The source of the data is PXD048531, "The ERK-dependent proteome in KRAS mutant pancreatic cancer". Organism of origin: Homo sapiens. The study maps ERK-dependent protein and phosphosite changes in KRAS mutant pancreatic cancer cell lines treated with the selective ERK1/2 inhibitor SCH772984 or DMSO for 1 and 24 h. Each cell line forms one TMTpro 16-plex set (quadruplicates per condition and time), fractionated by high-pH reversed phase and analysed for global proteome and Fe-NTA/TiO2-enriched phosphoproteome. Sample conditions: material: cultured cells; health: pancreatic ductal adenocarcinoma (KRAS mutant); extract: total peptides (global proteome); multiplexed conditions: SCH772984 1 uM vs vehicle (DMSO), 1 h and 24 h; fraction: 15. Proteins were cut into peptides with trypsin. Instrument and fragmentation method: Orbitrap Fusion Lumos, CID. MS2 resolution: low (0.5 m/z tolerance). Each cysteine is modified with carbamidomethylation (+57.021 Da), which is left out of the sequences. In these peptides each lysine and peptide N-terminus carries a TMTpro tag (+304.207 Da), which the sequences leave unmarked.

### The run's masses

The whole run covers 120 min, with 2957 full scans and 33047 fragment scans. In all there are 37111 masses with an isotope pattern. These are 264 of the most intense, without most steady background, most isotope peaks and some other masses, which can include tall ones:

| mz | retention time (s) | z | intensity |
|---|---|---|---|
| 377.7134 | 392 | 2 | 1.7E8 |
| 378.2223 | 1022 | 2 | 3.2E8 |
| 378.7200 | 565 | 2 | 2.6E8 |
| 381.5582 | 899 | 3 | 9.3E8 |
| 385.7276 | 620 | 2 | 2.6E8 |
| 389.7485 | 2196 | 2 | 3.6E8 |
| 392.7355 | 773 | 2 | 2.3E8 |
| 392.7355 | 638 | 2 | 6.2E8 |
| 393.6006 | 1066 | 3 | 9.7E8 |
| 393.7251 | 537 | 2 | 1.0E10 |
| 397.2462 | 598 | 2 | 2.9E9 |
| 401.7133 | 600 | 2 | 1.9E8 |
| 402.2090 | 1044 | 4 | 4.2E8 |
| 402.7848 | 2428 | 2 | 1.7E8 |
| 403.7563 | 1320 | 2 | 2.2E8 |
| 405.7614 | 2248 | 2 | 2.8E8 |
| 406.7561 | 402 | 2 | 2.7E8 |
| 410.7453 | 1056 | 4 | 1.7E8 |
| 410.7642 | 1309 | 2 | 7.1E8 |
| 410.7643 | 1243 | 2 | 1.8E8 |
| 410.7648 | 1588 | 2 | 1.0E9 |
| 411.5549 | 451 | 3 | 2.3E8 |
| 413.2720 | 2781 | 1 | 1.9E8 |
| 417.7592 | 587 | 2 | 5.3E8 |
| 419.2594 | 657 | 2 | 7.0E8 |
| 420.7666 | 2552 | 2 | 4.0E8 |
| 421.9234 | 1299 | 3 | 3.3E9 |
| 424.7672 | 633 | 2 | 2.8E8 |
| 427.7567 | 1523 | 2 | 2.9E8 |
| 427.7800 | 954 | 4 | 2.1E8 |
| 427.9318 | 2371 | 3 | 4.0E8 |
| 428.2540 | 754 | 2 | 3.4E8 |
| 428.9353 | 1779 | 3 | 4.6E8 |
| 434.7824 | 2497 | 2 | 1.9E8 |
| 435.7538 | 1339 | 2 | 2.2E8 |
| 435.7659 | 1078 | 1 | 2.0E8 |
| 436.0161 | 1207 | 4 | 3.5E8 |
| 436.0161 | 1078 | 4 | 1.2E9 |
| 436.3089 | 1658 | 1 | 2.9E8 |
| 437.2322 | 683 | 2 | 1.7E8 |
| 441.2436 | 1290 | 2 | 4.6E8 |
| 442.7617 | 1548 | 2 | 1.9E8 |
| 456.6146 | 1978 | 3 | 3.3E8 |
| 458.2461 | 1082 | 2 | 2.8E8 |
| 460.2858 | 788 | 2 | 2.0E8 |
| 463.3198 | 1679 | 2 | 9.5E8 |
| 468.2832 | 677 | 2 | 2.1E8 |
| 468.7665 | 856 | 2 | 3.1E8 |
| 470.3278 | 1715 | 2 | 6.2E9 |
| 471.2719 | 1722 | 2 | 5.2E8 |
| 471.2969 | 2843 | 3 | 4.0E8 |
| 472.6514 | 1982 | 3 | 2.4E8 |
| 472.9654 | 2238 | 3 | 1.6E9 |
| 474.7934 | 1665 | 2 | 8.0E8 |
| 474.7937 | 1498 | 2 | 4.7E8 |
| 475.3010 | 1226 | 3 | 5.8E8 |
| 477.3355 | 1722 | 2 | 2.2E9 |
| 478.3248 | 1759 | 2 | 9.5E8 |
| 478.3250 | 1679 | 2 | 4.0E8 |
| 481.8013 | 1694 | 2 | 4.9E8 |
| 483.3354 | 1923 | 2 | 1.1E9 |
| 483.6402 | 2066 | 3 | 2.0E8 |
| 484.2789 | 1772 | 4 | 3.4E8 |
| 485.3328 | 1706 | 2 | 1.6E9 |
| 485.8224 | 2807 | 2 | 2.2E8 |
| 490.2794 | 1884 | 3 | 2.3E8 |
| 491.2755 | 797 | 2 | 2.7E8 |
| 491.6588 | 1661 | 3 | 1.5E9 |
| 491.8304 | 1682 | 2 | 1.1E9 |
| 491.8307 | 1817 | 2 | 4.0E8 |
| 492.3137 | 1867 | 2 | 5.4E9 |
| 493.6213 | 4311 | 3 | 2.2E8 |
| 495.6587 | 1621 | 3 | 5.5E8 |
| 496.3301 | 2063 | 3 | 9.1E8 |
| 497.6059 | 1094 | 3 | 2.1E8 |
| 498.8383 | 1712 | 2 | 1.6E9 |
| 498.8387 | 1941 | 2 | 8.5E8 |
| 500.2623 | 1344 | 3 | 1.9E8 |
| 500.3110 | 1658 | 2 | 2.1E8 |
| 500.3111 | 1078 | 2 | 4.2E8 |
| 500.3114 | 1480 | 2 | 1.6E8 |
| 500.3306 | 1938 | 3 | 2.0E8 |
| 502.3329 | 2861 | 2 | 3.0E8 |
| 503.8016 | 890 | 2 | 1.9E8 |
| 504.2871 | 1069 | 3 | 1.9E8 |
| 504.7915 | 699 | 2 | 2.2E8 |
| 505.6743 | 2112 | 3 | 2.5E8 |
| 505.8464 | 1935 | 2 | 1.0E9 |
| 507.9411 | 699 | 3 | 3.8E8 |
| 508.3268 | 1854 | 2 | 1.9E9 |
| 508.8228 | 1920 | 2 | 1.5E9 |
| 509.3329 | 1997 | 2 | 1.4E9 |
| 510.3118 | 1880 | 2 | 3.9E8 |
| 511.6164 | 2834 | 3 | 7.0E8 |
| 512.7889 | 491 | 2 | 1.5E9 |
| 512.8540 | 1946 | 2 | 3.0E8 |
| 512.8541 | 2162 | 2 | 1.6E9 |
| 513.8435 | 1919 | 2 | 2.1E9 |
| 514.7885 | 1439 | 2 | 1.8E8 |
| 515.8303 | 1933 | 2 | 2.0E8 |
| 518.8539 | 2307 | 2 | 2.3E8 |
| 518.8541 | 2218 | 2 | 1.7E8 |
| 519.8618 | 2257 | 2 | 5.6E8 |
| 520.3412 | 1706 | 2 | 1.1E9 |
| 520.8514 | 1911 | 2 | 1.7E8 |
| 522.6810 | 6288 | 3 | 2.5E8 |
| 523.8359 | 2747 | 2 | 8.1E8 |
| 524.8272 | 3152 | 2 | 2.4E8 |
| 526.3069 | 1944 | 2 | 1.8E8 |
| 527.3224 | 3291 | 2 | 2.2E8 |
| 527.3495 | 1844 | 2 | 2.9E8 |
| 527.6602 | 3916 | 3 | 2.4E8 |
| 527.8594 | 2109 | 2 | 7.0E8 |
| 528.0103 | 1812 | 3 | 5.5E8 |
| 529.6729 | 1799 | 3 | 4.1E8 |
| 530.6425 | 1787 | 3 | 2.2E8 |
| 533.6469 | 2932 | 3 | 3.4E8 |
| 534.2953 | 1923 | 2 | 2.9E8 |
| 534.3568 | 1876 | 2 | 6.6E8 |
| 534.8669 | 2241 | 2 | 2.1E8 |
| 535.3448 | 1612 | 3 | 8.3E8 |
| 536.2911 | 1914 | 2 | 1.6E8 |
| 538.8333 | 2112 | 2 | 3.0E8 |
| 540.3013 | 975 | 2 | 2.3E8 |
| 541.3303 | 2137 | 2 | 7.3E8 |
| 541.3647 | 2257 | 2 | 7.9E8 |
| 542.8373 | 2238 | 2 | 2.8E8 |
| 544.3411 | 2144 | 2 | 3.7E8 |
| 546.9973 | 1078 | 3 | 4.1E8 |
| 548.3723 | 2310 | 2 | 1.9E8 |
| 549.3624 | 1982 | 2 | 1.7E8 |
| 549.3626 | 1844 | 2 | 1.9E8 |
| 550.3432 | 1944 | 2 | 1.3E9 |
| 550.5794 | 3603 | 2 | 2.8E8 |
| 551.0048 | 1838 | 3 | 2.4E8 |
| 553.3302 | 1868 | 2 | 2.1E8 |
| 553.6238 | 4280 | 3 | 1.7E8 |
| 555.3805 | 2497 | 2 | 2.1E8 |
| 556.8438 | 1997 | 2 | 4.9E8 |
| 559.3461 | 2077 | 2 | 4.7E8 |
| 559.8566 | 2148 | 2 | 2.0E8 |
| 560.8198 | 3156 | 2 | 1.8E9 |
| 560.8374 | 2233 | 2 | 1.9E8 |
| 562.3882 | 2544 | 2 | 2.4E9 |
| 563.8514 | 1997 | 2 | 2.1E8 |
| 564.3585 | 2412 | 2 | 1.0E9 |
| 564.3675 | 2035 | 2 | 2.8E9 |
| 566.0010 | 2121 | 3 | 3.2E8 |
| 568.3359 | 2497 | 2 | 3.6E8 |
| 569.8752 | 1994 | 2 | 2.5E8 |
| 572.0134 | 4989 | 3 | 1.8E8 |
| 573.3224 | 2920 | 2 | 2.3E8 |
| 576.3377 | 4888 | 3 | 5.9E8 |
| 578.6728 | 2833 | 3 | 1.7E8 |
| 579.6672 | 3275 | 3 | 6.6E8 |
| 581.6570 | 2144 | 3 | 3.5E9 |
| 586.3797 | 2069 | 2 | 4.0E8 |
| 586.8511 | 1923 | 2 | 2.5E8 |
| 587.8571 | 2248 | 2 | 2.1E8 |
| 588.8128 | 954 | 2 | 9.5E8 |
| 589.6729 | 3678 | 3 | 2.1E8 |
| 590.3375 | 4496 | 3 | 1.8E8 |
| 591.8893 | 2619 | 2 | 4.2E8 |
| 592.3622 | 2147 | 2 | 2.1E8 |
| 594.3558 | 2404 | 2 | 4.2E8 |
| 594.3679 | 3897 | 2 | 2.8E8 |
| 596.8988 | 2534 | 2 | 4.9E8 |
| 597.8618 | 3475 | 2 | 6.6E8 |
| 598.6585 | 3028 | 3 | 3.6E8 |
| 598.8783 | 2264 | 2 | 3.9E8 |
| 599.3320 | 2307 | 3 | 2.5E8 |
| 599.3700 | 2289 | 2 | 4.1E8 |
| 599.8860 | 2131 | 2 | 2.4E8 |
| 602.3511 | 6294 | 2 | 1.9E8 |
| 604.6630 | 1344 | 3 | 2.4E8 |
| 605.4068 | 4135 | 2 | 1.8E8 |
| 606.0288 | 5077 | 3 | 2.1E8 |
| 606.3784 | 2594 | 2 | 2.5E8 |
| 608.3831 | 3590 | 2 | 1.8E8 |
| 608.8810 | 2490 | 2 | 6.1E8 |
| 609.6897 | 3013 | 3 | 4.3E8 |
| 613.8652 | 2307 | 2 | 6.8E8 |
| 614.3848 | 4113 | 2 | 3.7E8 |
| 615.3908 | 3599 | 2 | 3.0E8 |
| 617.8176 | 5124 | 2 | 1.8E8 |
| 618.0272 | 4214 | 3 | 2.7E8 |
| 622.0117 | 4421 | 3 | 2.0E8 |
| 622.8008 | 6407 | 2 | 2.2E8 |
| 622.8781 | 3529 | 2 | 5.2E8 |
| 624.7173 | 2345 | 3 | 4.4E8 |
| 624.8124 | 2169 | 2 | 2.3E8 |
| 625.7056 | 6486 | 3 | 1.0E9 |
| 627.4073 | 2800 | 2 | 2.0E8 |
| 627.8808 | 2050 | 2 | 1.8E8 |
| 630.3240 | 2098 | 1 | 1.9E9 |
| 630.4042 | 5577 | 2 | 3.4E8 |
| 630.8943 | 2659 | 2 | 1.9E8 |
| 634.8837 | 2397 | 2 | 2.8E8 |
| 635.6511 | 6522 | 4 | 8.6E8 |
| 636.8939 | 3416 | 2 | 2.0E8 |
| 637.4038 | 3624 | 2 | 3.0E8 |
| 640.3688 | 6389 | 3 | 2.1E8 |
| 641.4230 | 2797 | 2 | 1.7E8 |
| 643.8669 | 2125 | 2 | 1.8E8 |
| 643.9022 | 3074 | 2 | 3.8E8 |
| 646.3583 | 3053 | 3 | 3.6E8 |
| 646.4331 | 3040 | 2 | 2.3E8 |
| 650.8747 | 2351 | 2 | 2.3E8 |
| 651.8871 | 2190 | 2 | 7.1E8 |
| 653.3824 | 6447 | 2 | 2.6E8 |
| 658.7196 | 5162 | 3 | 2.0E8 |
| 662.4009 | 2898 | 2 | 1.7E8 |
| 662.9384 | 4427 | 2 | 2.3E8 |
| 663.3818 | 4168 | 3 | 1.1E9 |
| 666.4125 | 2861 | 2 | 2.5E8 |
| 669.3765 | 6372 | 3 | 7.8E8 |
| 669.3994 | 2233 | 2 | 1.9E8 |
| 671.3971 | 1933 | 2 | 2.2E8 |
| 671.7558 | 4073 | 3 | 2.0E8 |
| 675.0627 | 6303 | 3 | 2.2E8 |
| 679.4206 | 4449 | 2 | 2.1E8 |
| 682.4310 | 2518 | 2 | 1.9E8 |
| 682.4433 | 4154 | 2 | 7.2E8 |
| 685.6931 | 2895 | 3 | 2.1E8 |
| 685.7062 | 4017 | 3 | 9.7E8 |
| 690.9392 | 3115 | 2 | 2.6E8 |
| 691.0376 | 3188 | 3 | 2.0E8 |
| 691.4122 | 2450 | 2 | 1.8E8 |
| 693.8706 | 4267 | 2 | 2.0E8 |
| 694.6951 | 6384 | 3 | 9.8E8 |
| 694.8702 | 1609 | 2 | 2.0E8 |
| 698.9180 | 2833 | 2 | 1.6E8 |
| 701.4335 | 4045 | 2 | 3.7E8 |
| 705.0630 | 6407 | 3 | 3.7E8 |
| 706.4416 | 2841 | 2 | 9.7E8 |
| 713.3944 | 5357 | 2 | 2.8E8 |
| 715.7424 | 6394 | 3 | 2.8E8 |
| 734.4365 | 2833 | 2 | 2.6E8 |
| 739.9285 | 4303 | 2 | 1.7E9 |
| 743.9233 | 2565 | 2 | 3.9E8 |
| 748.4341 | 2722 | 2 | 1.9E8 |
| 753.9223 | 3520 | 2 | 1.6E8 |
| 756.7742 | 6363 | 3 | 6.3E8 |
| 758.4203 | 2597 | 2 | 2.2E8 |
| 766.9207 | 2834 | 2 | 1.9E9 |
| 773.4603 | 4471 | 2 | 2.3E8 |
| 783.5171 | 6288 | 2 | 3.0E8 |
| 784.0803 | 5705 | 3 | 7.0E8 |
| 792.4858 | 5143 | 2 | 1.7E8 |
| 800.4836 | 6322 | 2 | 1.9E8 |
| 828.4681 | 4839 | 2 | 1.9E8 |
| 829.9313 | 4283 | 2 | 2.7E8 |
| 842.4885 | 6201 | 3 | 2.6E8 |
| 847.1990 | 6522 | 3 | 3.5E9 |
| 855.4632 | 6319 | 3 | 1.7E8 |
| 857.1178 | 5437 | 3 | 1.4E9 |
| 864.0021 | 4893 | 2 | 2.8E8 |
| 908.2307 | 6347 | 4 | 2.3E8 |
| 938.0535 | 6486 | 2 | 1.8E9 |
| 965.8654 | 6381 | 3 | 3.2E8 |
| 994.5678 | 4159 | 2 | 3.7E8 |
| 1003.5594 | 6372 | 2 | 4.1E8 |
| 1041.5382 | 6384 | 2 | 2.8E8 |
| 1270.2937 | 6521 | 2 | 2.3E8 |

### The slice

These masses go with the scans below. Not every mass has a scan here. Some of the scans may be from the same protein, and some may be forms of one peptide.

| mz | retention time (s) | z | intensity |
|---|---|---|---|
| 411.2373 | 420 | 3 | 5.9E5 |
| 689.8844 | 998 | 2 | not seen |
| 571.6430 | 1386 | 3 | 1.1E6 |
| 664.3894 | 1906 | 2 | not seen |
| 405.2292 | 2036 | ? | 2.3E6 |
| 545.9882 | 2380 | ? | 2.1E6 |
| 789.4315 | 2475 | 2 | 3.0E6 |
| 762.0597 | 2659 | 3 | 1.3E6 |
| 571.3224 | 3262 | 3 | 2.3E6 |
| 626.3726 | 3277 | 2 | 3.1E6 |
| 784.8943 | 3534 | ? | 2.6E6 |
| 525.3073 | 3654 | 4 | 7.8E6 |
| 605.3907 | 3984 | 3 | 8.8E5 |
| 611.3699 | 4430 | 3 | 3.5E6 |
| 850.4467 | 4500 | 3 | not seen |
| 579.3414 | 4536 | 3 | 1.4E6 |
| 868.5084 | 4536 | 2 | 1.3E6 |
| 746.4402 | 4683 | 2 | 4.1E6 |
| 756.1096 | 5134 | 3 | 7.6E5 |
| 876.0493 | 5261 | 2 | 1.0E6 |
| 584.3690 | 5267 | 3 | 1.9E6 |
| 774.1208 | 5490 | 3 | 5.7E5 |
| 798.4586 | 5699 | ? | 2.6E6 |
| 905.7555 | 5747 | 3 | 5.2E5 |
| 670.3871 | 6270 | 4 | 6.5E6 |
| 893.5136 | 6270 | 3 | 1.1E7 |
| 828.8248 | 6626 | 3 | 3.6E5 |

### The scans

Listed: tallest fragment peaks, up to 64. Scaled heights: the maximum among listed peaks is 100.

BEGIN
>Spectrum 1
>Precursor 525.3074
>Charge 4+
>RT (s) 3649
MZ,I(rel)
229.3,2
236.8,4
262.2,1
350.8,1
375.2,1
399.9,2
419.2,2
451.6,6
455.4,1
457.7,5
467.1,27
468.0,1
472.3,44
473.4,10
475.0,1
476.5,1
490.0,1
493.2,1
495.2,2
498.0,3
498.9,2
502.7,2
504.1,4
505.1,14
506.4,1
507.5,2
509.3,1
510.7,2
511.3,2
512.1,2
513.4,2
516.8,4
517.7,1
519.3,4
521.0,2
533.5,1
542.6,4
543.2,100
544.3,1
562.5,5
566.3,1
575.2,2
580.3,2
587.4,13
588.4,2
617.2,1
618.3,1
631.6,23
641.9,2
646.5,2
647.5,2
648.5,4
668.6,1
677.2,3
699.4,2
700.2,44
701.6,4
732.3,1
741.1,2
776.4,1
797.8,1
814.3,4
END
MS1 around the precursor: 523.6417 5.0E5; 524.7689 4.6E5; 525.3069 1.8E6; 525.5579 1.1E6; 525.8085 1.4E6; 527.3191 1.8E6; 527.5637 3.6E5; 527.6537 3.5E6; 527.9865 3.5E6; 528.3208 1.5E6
Peak annotations: 472.3: y4 | 236.8: y4^2 | 587.4: y5 +D | 700.2: y6 +I | 505.1: b2 +TV | 631.6: b8^2 | 467.1: b9^3 +H | 543.2: b11^3 +ID | 473.4: y4+i | 588.4: y5+i
Interpretation: TVLQYRPVHIDPISR, almost certain

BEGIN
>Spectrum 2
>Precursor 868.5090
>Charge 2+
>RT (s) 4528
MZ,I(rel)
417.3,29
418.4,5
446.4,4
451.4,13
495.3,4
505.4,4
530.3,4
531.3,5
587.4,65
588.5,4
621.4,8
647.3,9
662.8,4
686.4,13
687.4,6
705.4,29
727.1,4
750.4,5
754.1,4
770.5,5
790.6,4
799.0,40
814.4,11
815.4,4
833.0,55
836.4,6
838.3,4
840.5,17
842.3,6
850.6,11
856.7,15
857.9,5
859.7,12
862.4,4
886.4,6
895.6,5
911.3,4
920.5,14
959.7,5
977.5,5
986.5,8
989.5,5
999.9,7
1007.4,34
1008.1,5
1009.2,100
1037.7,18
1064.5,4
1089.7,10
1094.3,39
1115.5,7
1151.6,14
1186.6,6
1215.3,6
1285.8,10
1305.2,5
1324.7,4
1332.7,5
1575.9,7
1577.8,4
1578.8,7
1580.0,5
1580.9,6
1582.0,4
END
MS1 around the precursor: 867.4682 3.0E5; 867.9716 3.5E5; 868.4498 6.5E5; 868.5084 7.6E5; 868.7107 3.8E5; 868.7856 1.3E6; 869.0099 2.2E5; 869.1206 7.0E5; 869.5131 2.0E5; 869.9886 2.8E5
Peak annotations: 451.4: y1 +K | 621.4: y3 +AV | 750.4: y4 +E | 1089.7: y7 +PLE | 1332.7: y9 +EN | 647.3: b3 +VEN | 986.5: b6 +PLE | 1115.5: b7 +E | 1285.8: b9 +AV | 862.4: y5-17 | 840.5: b5-17 | 505.4: a2 | 859.7: precursor-18^2
Interpretation: VENPLEEAVK, highly likely

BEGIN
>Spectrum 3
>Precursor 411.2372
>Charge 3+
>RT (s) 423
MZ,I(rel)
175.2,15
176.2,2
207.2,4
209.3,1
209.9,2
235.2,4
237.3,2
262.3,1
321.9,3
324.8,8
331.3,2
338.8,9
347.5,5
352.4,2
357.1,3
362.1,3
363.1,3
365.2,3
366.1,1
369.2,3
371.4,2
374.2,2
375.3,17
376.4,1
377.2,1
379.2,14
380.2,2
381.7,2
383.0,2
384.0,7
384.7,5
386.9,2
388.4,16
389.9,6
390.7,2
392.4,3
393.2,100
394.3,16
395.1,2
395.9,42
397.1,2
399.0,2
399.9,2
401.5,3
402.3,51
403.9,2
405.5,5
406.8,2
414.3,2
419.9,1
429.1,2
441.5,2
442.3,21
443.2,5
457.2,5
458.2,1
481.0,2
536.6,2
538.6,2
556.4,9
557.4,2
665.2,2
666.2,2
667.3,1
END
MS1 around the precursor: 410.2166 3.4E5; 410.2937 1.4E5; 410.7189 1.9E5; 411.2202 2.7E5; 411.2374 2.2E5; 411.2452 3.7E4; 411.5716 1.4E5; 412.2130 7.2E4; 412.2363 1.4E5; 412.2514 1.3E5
Peak annotations: 175.2: y1 +R | 457.2: y4 +ANP | 556.4: y5 +V | 395.9: y7^2 +PH | 442.3: b1 +H | 388.4: b4^2 +PHV | 481.0: b6^2 +AN | 379.2: b4-18^2 | 338.8: b3^2 or y6-17^2 | 443.2: b1+i | 458.2: y4+i | 557.4: y5+i
Interpretation: HPHVANPR, almost certain

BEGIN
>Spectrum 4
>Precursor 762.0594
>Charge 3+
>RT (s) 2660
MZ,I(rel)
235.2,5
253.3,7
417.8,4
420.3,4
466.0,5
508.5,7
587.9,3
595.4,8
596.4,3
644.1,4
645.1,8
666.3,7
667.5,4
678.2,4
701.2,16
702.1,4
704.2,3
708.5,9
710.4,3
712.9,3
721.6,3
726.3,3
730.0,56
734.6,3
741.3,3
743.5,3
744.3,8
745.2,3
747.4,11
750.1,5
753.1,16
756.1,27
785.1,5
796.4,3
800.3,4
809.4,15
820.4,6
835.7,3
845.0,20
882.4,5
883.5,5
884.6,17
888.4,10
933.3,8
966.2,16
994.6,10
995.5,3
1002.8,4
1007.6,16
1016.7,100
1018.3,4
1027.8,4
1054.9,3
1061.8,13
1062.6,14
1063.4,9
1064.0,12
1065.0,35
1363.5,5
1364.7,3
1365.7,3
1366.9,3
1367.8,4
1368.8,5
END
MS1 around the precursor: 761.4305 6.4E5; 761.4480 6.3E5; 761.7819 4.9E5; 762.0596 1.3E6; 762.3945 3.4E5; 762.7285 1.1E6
Peak annotations: 253.3: y2 +PH | 420.3: b1 +D | 1027.8: b7 | 644.1: b10^2 +GTT | 820.4: b15^2 | 884.6: b16^2 +Q | 966.2: b17^2 +Y | 1016.7: b18^2 +T | 1065.0: b19^2 +P | 1007.6: b18-18^2
Interpretation: DLPSGRPGTTGPAGAQYTPH, almost certain

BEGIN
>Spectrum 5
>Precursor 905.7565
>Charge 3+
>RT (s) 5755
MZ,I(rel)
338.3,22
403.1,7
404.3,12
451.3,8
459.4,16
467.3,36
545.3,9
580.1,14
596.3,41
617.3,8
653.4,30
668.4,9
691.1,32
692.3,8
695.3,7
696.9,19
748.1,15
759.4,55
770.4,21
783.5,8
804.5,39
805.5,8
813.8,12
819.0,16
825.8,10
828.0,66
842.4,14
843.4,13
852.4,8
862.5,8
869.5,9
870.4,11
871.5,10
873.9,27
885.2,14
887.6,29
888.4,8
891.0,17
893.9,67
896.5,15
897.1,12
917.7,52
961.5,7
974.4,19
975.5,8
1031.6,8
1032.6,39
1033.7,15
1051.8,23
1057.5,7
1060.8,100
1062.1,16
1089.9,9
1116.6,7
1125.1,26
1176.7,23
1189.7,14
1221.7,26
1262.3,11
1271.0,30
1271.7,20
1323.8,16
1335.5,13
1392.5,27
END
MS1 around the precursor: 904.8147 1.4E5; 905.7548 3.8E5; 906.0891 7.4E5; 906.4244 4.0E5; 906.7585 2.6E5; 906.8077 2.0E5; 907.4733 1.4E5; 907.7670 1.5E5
Peak annotations: 338.3: y2 +YR | 467.3: y3 +E | 596.3: y4 +E | 759.4: y5 +Y | 887.6: y6 +Q | 974.4: y7 +S | 1221.7: y9 +CS | 1335.5: y10 +N | 668.4: y10^2 | 1392.5: y11 +G | 696.9: y11^2 | 770.4: y12^2 +F | 813.8: y13^2 +S | 842.4: y14^2 +G | 404.3: b1 +V | 804.5: b5 | 403.1: b5^2 | 917.7: b6 +L | 1032.6: b7 +D | 1176.7: b9 +GS | 1323.8: b10 +F | 691.1: b11^2 +G | 748.1: b12^2 +N | 828.0: b13^2 +C | 1060.8: b17^2 | 1125.1: b18^2 +E | 1189.7: b19^2 +E | 1271.0: b20^2 +Y | 869.5: y6-18 | 870.4: y6-17 | 891.0: y15-18^2 | 819.0: b13-18^2 | 862.5: b14-18^2 | 1051.8: b17-18^2 | 1262.3: b20-18^2 | 805.5: b5+i | 975.5: y7+i | 1033.7: b7+i
Interpretation: VSEALLDGSFGNCSSQYEEYR, almost certain

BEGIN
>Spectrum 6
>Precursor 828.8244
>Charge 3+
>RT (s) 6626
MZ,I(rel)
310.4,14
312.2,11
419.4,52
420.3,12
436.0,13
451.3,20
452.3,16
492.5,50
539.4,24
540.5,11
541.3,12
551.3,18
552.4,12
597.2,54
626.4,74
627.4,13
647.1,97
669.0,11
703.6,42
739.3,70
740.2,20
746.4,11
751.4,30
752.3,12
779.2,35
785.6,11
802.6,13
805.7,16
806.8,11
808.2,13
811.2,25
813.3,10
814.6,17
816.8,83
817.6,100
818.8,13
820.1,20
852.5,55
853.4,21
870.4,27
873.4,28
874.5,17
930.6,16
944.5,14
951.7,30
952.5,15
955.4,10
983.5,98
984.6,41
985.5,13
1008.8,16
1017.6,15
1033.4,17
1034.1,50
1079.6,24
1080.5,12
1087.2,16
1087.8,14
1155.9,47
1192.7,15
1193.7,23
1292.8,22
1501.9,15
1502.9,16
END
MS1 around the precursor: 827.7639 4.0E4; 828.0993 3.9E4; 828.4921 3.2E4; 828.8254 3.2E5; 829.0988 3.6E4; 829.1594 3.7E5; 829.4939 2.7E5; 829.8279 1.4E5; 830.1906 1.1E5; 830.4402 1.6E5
Peak annotations: 312.2: y2 +HR | 539.4: y4 +QV | 626.4: y5 +S | 739.3: y6 +L | 852.5: y7 +L | 951.7: y8 +V | 1079.6: y9 +Q | 1192.7: y10 +L | 597.2: y10^2 | 1501.9: y13 +PIV | 751.4: y13^2 | 1033.4: y18^2 | 419.4: b1 +N | 870.4: b5 | 983.5: b6 +L | 492.5: b6^2 | 1193.7: b8 +PI | 1292.8: b9 +V | 647.1: b9^2 | 703.6: b10^2 +L | 816.8: b12^2 +QV | 1087.2: b17^2 | 1155.9: b18^2 +H | 808.2: y14^2 or b12-18^2 | 420.3: b1+i | 627.4: y5+i | 740.2: y6+i | 952.5: y8+i | 984.6: b6+i | 1502.9: y13+i
Interpretation: NPPEQLPIVLQVLLSQVHR, almost certain

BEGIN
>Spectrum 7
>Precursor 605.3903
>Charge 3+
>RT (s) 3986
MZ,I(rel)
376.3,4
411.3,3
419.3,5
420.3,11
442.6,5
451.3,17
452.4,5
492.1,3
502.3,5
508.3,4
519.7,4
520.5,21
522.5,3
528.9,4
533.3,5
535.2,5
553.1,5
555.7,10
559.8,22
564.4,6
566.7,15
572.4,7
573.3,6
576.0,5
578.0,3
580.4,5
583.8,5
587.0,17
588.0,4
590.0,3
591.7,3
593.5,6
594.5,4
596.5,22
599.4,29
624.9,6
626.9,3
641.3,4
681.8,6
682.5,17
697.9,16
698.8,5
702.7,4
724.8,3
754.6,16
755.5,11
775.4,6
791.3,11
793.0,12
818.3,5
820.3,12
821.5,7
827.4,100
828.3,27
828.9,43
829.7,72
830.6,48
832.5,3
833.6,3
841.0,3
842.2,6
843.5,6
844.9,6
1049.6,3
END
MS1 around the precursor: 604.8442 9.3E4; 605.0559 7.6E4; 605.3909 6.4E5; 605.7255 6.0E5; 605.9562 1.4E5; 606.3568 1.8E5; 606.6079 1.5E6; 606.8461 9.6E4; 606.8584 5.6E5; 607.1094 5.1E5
Peak annotations: 451.3: y1 +K | 520.5: y4^2 +GVK | 697.9: y7^2 +ILE | 420.3: b1 +D | 533.3: b2 +I | 775.4: b4 +LE | 832.5: b5 +G | 682.5: b7^2 +VK | 599.4: precursor-18^3 | 452.4: y1+i
Interpretation: DILEGVKK, highly likely

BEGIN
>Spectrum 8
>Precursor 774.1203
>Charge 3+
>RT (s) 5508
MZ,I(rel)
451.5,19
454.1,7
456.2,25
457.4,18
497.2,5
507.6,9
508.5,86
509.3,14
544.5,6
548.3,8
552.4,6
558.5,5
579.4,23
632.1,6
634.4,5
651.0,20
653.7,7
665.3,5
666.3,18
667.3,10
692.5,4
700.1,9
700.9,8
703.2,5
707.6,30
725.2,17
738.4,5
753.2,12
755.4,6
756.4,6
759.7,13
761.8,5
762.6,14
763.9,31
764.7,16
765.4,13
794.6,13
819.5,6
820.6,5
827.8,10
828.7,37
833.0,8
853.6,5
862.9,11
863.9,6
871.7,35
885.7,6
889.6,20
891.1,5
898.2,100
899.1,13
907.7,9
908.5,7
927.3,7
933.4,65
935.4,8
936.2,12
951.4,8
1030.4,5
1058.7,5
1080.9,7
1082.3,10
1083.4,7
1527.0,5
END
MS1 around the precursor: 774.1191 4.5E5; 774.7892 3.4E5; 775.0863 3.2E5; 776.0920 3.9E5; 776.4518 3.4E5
Peak annotations: 451.5: y1 +K | 508.5: y2 +G | 579.4: y3 +A | 794.6: y5 +QS | 907.7: y6 +I | 632.1: y10^2 | 1058.7: b7 | 558.5: b8^2 +G | 651.0: b10^2 +QG | 707.6: b11^2 +L | 1527.0: b12 +I | 763.9: b12^2 | 871.7: b14^2 +QS | 935.4: b16^2 +AG | 889.6: y6-18 | 898.2: b15-18^2 | 509.3: y2+i
Interpretation: LQQVN(deam)GLGQGLIQSAGK, more likely than not

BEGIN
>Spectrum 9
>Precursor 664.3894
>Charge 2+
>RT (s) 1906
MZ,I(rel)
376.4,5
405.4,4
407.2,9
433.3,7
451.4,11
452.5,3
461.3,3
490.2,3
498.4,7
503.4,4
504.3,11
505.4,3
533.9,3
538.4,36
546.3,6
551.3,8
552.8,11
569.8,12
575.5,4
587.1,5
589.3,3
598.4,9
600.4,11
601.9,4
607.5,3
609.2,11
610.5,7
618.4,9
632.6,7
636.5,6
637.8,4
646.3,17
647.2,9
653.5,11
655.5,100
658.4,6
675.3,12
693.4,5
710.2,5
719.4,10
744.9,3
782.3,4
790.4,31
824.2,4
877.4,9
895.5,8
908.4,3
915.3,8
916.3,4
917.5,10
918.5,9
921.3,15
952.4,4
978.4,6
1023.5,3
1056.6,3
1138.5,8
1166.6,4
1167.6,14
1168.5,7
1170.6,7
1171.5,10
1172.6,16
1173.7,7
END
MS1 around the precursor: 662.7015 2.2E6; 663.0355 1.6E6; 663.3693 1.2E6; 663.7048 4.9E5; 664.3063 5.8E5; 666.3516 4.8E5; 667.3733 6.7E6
Peak annotations: 451.4: y1 +K | 538.4: y2 +S | 653.5: y3 +D | 782.3: y4 +E | 895.5: y5 +I | 952.4: y6 +G | 376.4: b1 +A | 546.3: b3 +GI | 675.3: b4 +E | 790.4: b5 +D | 877.4: b6 +S | 405.4: a2 | 655.5: precursor-18^2 | 452.5: y1+i
Interpretation: AGIEDSK, highly likely / AGLEDSK, less likely
The sequence fits with Ile and with Leu.

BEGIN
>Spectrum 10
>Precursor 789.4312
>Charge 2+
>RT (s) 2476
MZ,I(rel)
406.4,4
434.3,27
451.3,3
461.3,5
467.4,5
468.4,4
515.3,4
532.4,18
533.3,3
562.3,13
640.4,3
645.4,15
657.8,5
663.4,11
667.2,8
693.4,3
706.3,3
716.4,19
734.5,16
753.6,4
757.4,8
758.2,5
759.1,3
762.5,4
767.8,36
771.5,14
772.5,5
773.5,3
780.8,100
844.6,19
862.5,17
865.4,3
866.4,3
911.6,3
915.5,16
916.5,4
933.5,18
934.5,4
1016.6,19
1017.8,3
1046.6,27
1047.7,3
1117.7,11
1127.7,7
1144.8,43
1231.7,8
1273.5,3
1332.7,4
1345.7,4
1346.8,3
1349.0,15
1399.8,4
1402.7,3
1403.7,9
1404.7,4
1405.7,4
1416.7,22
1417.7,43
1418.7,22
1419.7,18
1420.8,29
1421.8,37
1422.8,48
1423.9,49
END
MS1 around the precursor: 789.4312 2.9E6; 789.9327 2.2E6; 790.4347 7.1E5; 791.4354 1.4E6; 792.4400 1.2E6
Peak annotations: 461.3: y4 | 532.4: y5 +A | 1016.6: y10 | 1144.8: y11 +Q | 434.3: b1 +E | 562.3: b2 +Q | 663.4: b3 +T | 734.5: b4 +A | 862.5: b5 +Q | 933.5: b6 +A | 1046.6: b7 +I | 1117.7: b8 +A | 1231.7: b9 +N | 1332.7: b10 +T | 1403.7: b11 +A | 515.3: y5-17 | 406.4: a1 | 645.4: b3-18 or y6 | 716.4: y7 or b4-18 | 844.6: y8 or b5-18 | 915.5: y9 or b6-18 | 780.8: precursor-18^2 | 533.3: y5+i | 934.5: b6+i | 1047.7: b7+i | 1404.7: b11+i
Interpretation: EQTAQAIANTAR, almost certain

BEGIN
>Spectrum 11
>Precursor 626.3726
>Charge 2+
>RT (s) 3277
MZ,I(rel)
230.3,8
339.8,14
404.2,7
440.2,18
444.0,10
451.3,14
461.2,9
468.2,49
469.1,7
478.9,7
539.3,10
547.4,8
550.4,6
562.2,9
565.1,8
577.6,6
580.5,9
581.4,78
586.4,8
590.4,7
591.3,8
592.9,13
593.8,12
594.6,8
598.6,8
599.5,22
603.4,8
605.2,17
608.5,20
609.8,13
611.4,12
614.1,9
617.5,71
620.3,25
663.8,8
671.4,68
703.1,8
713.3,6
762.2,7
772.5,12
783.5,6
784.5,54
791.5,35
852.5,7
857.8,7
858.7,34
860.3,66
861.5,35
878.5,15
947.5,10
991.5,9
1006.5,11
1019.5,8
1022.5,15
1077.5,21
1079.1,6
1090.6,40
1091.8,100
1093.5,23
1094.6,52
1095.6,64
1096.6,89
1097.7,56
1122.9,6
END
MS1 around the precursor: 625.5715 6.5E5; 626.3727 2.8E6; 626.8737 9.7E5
Peak annotations: 461.2: y4 | 671.4: y6 +PL | 784.5: y7 +L | 468.2: b1 +Y | 581.4: b2 +L | 791.5: b4 +PL | 878.5: b5 +S | 1006.5: b6 +Q | 1077.5: b7 +A | 440.2: a1 | 617.5: precursor-18^2 | 469.1: b1+i
Interpretation: YLPLSQAR, almost certain

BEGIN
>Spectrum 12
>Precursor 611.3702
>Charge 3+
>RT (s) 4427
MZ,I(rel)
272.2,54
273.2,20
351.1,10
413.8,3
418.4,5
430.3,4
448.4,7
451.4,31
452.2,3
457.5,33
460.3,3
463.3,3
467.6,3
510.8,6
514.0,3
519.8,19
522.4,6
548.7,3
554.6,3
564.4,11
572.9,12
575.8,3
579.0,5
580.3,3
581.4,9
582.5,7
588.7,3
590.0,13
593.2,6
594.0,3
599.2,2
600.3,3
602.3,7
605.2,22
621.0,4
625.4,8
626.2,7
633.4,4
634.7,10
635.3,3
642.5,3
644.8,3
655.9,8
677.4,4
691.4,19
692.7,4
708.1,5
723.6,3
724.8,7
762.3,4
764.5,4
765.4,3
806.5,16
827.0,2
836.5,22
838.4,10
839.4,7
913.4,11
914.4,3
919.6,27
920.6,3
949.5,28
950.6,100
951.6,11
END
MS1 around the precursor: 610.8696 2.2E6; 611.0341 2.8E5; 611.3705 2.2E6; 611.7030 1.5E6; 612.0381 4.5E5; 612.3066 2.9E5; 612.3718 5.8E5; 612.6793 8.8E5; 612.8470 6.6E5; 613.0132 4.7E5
Peak annotations: 451.4: y1 +K | 564.4: y2 +L | 913.4: y5 +PDH | 457.5: y5^2 | 708.1: y9^2 | 581.4: b2 +IY | 806.5: b4 +PQ | 919.6: b5 +I | 460.3: b5^2 | 634.7: b8^2 +PDH | 691.4: b9^2 +L | 452.2: y1+i | 914.4: y5+i | 920.6: b5+i
Interpretation: IYPQIPDHLK, almost certain

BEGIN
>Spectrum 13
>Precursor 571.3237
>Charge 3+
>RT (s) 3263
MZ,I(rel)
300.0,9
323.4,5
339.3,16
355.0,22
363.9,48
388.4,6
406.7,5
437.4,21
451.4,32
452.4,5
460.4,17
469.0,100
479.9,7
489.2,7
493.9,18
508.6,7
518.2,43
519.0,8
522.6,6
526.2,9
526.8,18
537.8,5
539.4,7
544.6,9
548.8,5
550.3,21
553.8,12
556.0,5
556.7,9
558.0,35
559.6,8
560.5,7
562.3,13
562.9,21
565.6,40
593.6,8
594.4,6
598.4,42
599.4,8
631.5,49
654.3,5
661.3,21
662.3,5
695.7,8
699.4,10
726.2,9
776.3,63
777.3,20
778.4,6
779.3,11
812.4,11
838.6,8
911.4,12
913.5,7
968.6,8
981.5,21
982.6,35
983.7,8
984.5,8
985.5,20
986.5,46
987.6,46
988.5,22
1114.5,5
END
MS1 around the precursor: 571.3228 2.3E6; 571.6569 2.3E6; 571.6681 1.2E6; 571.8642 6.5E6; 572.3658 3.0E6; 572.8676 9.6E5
Peak annotations: 451.4: y1 +K | 598.4: y2 +M(ox) | 726.2: y3 +Q | 363.9: y3^2 | 469.0: y5^2 +PL | 526.2: y6^2 +D | 562.3: b2 +EQ | 661.3: b3 +V | 776.3: b4 +D | 437.4: b5^2 +P | 986.5: b6 +L | 493.9: b6^2 | 1114.5: b7 +Q | 558.0: b7^2 | 631.5: b8^2 +M(ox) | 548.8: b7-18^2 | 565.6: precursor-18^3 | 452.4: y1+i | 599.4: y2+i | 662.3: b3+i | 777.3: b4+i
Interpretation: EQVDPLQM(ox)K, almost certain

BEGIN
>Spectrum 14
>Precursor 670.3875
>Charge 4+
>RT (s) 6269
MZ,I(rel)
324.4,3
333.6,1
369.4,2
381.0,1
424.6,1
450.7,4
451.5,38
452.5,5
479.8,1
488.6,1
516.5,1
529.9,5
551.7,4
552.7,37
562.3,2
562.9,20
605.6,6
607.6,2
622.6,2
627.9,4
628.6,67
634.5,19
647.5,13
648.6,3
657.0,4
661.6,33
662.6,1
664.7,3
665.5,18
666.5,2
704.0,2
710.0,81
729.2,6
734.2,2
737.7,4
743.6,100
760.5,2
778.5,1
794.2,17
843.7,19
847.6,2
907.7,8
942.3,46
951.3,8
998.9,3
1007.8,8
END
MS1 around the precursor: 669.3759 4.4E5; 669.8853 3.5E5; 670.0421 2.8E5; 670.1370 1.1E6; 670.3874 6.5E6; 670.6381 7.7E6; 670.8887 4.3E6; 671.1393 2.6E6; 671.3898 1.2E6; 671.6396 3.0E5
Peak annotations: 451.5: y1 +K | 552.7: y2 +T | 665.5: y3 +L | 737.7: b1 +K | 369.4: b1^2 | 794.2: b8^2 | 843.7: b9^2 +V | 951.3: b11^2 +QS | 1007.8: b12^2 +I | 647.5: y3-18 | 942.3: b11-18^2 | 998.9: b12-18^2 | 452.5: y1+i | 666.5: y3+i
Interpretation: KPTFMDEEVQSILTK, almost certain

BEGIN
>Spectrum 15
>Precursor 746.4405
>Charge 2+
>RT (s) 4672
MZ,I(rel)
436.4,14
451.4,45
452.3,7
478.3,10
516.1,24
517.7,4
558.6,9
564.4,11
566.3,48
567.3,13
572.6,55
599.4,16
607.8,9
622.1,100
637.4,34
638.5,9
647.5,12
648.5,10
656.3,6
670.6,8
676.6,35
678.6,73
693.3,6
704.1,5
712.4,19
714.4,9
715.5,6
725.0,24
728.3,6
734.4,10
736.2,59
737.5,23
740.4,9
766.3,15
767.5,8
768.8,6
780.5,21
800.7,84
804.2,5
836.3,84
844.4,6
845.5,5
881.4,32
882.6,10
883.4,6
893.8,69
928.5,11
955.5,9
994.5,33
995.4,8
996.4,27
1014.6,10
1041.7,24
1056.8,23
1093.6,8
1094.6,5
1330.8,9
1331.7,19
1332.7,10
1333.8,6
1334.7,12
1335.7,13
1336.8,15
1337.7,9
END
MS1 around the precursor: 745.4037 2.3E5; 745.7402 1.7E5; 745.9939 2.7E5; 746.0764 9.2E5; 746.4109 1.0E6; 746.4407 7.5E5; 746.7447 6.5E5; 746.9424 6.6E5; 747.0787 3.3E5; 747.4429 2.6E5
Peak annotations: 451.4: y1 +K | 564.4: y2 +L | 693.3: y3 +E | 780.5: y4 +S | 893.8: y5 +I | 1056.8: y6 +Y | 436.4: b1 +M | 599.4: b2 +Y | 712.4: b3 +I | 928.5: b5 +SE | 1041.7: b6 +L | 737.5: precursor-18^2 | 452.3: y1+i
Interpretation: MYISELK, almost certain

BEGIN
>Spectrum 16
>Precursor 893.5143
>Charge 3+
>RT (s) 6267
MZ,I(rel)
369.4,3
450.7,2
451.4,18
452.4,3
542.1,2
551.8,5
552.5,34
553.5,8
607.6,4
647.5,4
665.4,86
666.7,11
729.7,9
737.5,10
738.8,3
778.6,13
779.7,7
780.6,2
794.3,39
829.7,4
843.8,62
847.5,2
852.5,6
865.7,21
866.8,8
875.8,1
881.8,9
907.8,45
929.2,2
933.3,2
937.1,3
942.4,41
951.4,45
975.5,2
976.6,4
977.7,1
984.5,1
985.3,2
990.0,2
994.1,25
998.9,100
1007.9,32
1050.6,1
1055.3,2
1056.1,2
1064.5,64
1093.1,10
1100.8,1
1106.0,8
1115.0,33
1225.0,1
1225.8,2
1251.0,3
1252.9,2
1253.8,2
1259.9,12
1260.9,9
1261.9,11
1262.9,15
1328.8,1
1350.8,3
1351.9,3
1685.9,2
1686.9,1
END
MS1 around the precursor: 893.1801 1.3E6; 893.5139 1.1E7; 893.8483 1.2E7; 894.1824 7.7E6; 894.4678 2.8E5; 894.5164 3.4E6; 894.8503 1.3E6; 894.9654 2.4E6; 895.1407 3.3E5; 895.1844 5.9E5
Same neutral mass as scan 14, at another charge and at about the same time. Recurring here: that scan's b1^2, b8^2, b9^2, b11^2, b12^2, y1, y2 and y3.
Peak annotations: 451.4: y1 +K | 552.5: y2 +T | 665.4: y3 +L | 778.6: y4 +I | 865.7: y5 +S | 1350.8: y9 | 737.5: b1 +K | 369.4: b1^2 | 542.1: b4^2 +PTF | 607.6: b5^2 +M | 1328.8: b6 +D | 729.7: b7^2 +E | 794.3: b8^2 +E | 843.8: b9^2 +V | 951.4: b11^2 +QS | 1007.9: b12^2 +I | 1064.5: b13^2 +L | 1115.0: b14^2 +T | 647.5: y3-18 | 847.5: y5-18 | 976.6: y6-17 | 1055.3: b13-18^2 | 907.8: b10^2 or a3 | 452.4: y1+i | 553.5: y2+i | 779.7: y4+i | 866.8: y5+i | 977.7: y6-17+i | 1351.9: y9+i
Interpretation: KPTFMDEEVQSILTK, almost certain

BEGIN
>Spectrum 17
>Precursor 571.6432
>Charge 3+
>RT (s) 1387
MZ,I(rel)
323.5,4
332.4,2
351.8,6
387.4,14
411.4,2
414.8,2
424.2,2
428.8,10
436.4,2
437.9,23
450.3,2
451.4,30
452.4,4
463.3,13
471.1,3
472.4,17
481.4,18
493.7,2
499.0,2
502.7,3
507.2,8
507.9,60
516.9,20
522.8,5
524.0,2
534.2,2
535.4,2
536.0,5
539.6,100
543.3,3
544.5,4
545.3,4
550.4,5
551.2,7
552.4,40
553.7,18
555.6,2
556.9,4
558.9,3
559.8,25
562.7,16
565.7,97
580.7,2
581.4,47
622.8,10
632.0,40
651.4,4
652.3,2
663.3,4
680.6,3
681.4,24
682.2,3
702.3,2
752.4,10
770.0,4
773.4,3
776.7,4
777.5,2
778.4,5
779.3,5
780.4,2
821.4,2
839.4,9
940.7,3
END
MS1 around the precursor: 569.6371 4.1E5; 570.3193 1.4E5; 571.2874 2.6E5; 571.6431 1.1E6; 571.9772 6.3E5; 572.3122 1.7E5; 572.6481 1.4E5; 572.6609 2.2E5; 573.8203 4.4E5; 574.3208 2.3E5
Peak annotations: 451.4: y1 +K | 552.4: y2 +T | 681.4: y3 +E | 752.4: y4 +A | 839.4: y5 +S | 940.7: y6 +T | 702.3: b3 +MHE | 773.4: b4 +A | 387.4: b4^2 | 437.9: b5^2 +T | 481.4: b6^2 +S | 516.9: b7^2 +A | 581.4: b8^2 +E | 632.0: b9^2 +T | 428.8: b5-18^2 | 472.4: b6-18^2 | 507.9: b7-18^2 | 622.8: b9-18^2 | 565.7: precursor-18^3 | 452.4: y1+i | 682.2: y3+i
Interpretation: MHEATSAETK, almost certain

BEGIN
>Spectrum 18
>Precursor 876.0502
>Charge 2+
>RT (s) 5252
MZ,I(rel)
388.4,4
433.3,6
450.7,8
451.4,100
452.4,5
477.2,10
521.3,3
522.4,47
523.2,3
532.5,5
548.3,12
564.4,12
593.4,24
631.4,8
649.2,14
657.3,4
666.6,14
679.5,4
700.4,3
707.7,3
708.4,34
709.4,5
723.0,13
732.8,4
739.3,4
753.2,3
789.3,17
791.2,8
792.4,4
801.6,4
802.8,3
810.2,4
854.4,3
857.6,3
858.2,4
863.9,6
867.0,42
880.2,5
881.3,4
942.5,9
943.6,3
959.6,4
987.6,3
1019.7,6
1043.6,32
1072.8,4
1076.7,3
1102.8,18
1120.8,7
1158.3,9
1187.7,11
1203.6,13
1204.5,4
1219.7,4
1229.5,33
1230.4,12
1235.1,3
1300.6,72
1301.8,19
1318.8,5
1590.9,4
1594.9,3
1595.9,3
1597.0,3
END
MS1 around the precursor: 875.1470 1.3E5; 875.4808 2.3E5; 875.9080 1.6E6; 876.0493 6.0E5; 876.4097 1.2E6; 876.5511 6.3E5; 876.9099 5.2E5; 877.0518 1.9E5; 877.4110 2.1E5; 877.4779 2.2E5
Peak annotations: 451.4: y1 +K | 564.4: y2 +L | 679.5: y3 +D | 1019.7: y7 | 1120.8: y8 +T | 1219.7: y9 +V | 1318.8: y10 +V | 532.5: b2 +QV | 631.4: b3 +V | 789.3: b5 +TG | 959.6: b7 +GI | 1072.8: b8 +I | 1187.7: b9 +D | 1300.6: b10 +L | 1102.8: y8-18 | 942.5: b7-17 | 867.0: precursor-18^2 | 452.4: y1+i | 943.6: b7-17+i
Interpretation: QVVTGGIIDLK, almost certain

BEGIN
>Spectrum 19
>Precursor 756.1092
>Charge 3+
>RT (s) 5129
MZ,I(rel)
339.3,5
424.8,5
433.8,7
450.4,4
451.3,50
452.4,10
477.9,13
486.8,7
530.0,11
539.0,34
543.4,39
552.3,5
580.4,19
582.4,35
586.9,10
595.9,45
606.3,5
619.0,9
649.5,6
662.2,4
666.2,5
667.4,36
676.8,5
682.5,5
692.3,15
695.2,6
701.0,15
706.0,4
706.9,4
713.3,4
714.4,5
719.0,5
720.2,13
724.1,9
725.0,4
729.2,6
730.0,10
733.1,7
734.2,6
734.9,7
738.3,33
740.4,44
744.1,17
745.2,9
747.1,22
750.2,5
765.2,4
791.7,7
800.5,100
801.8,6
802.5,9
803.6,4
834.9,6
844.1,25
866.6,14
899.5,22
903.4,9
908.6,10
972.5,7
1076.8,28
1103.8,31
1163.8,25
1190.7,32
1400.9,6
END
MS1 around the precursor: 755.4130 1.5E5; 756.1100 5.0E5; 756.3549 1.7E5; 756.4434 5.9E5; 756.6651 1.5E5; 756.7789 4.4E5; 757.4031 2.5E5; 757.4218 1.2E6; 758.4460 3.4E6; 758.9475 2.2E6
Peak annotations: 451.3: y1 +K | 580.4: y2 +E | 667.4: y3 +S | 738.3: y4 +A | 866.6: y5 +Q | 433.8: y5^2 | 1076.8: y7 +PI | 539.0: y7^2 | 1163.8: y8 +S | 582.4: y8^2 | 682.5: y10^2 +SI | 733.1: y11^2 +T | 606.3: b3 +LTS | 802.5: b5 +PV | 903.4: b6 +T | 1103.8: b8 +SI | 1190.7: b9 +S | 595.9: b9^2 | 1400.9: b11 +PI | 701.0: b11^2 | 765.2: b12^2 +Q | 800.5: b13^2 +A | 844.1: b14^2 +S | 908.6: b15^2 +E | 649.5: y3-18 | 724.1: y11-18^2 | 972.5: b7-18 | 543.4: b8-18^2 | 586.9: b9-18^2 | 791.7: b13-18^2 | 899.5: b15-18^2 | 452.4: y1+i | 803.6: b5+i
Interpretation: LTSPVTSISPIQASEK, almost certain

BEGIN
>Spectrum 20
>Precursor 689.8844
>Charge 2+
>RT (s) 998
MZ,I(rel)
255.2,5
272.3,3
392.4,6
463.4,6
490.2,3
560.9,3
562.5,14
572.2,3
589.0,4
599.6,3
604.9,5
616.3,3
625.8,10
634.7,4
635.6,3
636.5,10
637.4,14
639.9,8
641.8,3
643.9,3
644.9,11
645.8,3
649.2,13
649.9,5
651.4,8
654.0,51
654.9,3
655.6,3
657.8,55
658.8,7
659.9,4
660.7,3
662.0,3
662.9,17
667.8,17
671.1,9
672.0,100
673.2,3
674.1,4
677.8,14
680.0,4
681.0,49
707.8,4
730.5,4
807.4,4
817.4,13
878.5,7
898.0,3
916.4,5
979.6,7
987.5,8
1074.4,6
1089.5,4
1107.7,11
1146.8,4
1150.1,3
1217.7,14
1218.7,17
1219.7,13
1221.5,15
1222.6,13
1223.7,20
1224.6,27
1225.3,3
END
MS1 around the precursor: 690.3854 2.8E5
Peak annotations: 272.3: y2 +PR | 730.5: y7 | 817.4: y8 +S | 916.4: y9 +V | 987.5: y10 +A | 392.4: b1 +S | 463.4: b2 +A | 562.5: b3 +V | 649.2: b4 +S | 807.4: b6 +GT | 878.5: b7 +A | 979.6: b8 +T | 1107.7: b9 +Q | 255.2: y2-17 | 1089.5: b9-18 | 681.0: precursor-18^2
Interpretation: SAVSGTATQPR, almost certain

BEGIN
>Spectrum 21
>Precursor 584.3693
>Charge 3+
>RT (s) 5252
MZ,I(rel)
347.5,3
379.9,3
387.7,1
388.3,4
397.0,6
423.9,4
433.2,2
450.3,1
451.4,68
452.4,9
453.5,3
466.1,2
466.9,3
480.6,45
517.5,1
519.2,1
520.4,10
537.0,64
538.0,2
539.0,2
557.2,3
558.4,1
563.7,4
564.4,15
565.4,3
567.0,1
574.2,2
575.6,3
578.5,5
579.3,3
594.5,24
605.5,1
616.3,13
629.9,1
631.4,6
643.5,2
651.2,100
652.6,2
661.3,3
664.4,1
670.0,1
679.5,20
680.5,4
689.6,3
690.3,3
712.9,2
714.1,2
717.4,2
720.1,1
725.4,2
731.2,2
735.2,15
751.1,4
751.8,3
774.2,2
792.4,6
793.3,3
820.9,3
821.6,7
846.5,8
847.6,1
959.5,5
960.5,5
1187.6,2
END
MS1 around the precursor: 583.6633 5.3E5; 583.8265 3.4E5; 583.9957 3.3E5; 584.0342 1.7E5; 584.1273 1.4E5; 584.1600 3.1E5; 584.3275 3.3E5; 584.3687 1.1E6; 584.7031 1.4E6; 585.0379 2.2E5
Same neutral mass as scan 18, at another charge and at about the same time. Shared peaks include that scan's b3, b7, b9, y1, y2 and y3.
Peak annotations: 451.4: y1 +K | 564.4: y2 +L | 679.5: y3 +D | 792.4: y4 +I | 631.4: b3 +QVV | 846.5: b6 +TGG | 423.9: b6^2 | 959.5: b7 +I | 480.6: b7^2 | 537.0: b8^2 +I | 1187.6: b9 +D | 594.5: b9^2 | 651.2: b10^2 +L | 452.4: y1+i | 565.4: y2+i | 680.5: y3+i | 793.3: y4+i | 847.6: b6+i
Interpretation: QVVTGGIIDLK, almost certain

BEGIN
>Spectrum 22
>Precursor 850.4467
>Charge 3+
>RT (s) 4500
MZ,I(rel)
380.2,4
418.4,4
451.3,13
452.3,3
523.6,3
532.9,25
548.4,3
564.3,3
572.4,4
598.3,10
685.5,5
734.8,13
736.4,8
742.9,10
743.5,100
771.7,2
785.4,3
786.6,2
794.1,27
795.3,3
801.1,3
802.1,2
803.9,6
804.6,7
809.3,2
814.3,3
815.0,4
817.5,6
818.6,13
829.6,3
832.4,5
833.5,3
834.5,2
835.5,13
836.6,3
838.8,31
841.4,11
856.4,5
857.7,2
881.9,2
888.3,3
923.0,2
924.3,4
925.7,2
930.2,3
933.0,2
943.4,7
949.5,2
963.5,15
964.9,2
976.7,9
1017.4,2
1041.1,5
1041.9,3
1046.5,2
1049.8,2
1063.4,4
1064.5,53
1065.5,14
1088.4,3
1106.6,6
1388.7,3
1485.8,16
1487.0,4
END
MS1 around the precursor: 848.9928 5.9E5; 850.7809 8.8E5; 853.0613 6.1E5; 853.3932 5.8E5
Peak annotations: 451.3: y1 +K | 598.3: y2 +F | 685.5: y3 +S | 856.4: y5 +GN | 943.4: y6 +S | 1106.6: y7 +Y | 1388.7: y10 +PGQ | 1485.8: y11 +P | 743.5: y11^2 | 794.1: y12^2 +T | 736.4: b4 | 835.5: b5 +V | 963.5: b6 +Q | 1064.5: b7 +T | 532.9: b7^2 | 803.9: b12^2 | 933.0: b15^2 +SGN | 976.7: b16^2 +S | 817.5: b5-18 | 838.8: b13-18^2 | 734.8: y11-17^2 or y11-18^2 | 452.3: y1+i | 836.6: b5+i | 1065.5: b7+i | 1487.0: y11+i
Interpretation: ASCLVQTPPGQYSGNSFK, almost certain

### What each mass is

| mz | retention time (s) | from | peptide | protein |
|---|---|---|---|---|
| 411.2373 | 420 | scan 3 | HPHVANPR | PCID2 |
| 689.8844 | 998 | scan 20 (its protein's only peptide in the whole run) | SAVSGTATQPR | KDM4D (rests on one peptide) |
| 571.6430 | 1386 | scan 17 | MHEATSAETK | USP28 |
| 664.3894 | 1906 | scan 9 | AGIEDSK | PCID2 (or a close relative) |
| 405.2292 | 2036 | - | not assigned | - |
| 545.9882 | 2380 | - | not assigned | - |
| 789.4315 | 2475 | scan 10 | EQTAQAIANTAR | USP28 |
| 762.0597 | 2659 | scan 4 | DLPSGRPGTTGPAGAQYTPH | RPTOR |
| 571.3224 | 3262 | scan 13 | EQVDPLQM(ox)K | MACF1 |
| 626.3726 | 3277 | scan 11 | YLPLSQAR | MTR |
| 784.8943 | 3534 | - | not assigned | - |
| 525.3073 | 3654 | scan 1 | TVLQYRPVHIDPISR | RBM12B |
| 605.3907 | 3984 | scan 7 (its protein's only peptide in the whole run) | DILEGVKK | RPUSD3 (rests on one peptide) |
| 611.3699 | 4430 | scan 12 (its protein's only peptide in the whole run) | IYPQIPDHLK | SQLE (rests on one peptide) |
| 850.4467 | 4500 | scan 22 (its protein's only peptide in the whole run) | ASCLVQTPPGQYSGNSFK | CDC7 (rests on one peptide) |
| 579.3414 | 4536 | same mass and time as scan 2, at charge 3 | VENPLEEAVK | NAA16 |
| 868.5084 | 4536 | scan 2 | VENPLEEAVK | NAA16 |
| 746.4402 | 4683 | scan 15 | MYISELK | MACF1 |
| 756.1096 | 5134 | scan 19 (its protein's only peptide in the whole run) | LTSPVTSISPIQASEK | EMSY (rests on one peptide) |
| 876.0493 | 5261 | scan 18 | QVVTGGIIDLK | MACF1 |
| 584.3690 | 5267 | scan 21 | QVVTGGIIDLK | MACF1 |
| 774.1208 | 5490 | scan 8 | LQQVN(deam)GLGQGLIQSAGK (uncertain) | MACF1, if the peptide is right |
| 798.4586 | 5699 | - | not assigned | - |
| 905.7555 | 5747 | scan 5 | VSEALLDGSFGNCSSQYEEYR | NAA16 |
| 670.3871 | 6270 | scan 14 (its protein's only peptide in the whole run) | KPTFMDEEVQSILTK | MRPS22 (rests on one peptide) |
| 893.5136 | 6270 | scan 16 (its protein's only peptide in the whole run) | KPTFMDEEVQSILTK | MRPS22 (rests on one peptide) |
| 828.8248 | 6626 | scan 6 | NPPEQLPIVLQVLLSQVHR | RPTOR |

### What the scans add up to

- Scans 2 and 5: 2 peptides of N-alpha-acetyltransferase 16, NatA auxiliary subunit (NAA16, Q6N069). These scans cover residues 650-659 and 804-824 of its 864 residues.
- Scans 3 and 9: 2 peptides of PCI domain-containing protein 2 (PCID2, Q5JVF3). These scans cover residues 33-40 and 158-164 of its 399 residues. 1 of the peptides could also come from a close relative.
- Scans 4 and 6: 2 peptides of Regulatory-associated protein of mTOR (RPTOR, Q8N122). These scans cover residues 428-446 and 900-919 of its 1335 residues.
- Scans 10 and 17: 2 peptides of Ubiquitin carboxyl-terminal hydrolase 28 (USP28, Q96RU2). These scans cover residues 126-135 and 744-755 of its 1077 residues.
- Scans 13, 15, 18 and 21: 3 peptides of Microtubule-actin cross-linking factor 1, isoforms 1/2/3/4/5 (MACF1, Q9UPN3). These scans cover residues 1048-1054, 2410-2420 and 5282-5290 of its 7388 residues. Scan 8 may belong here too.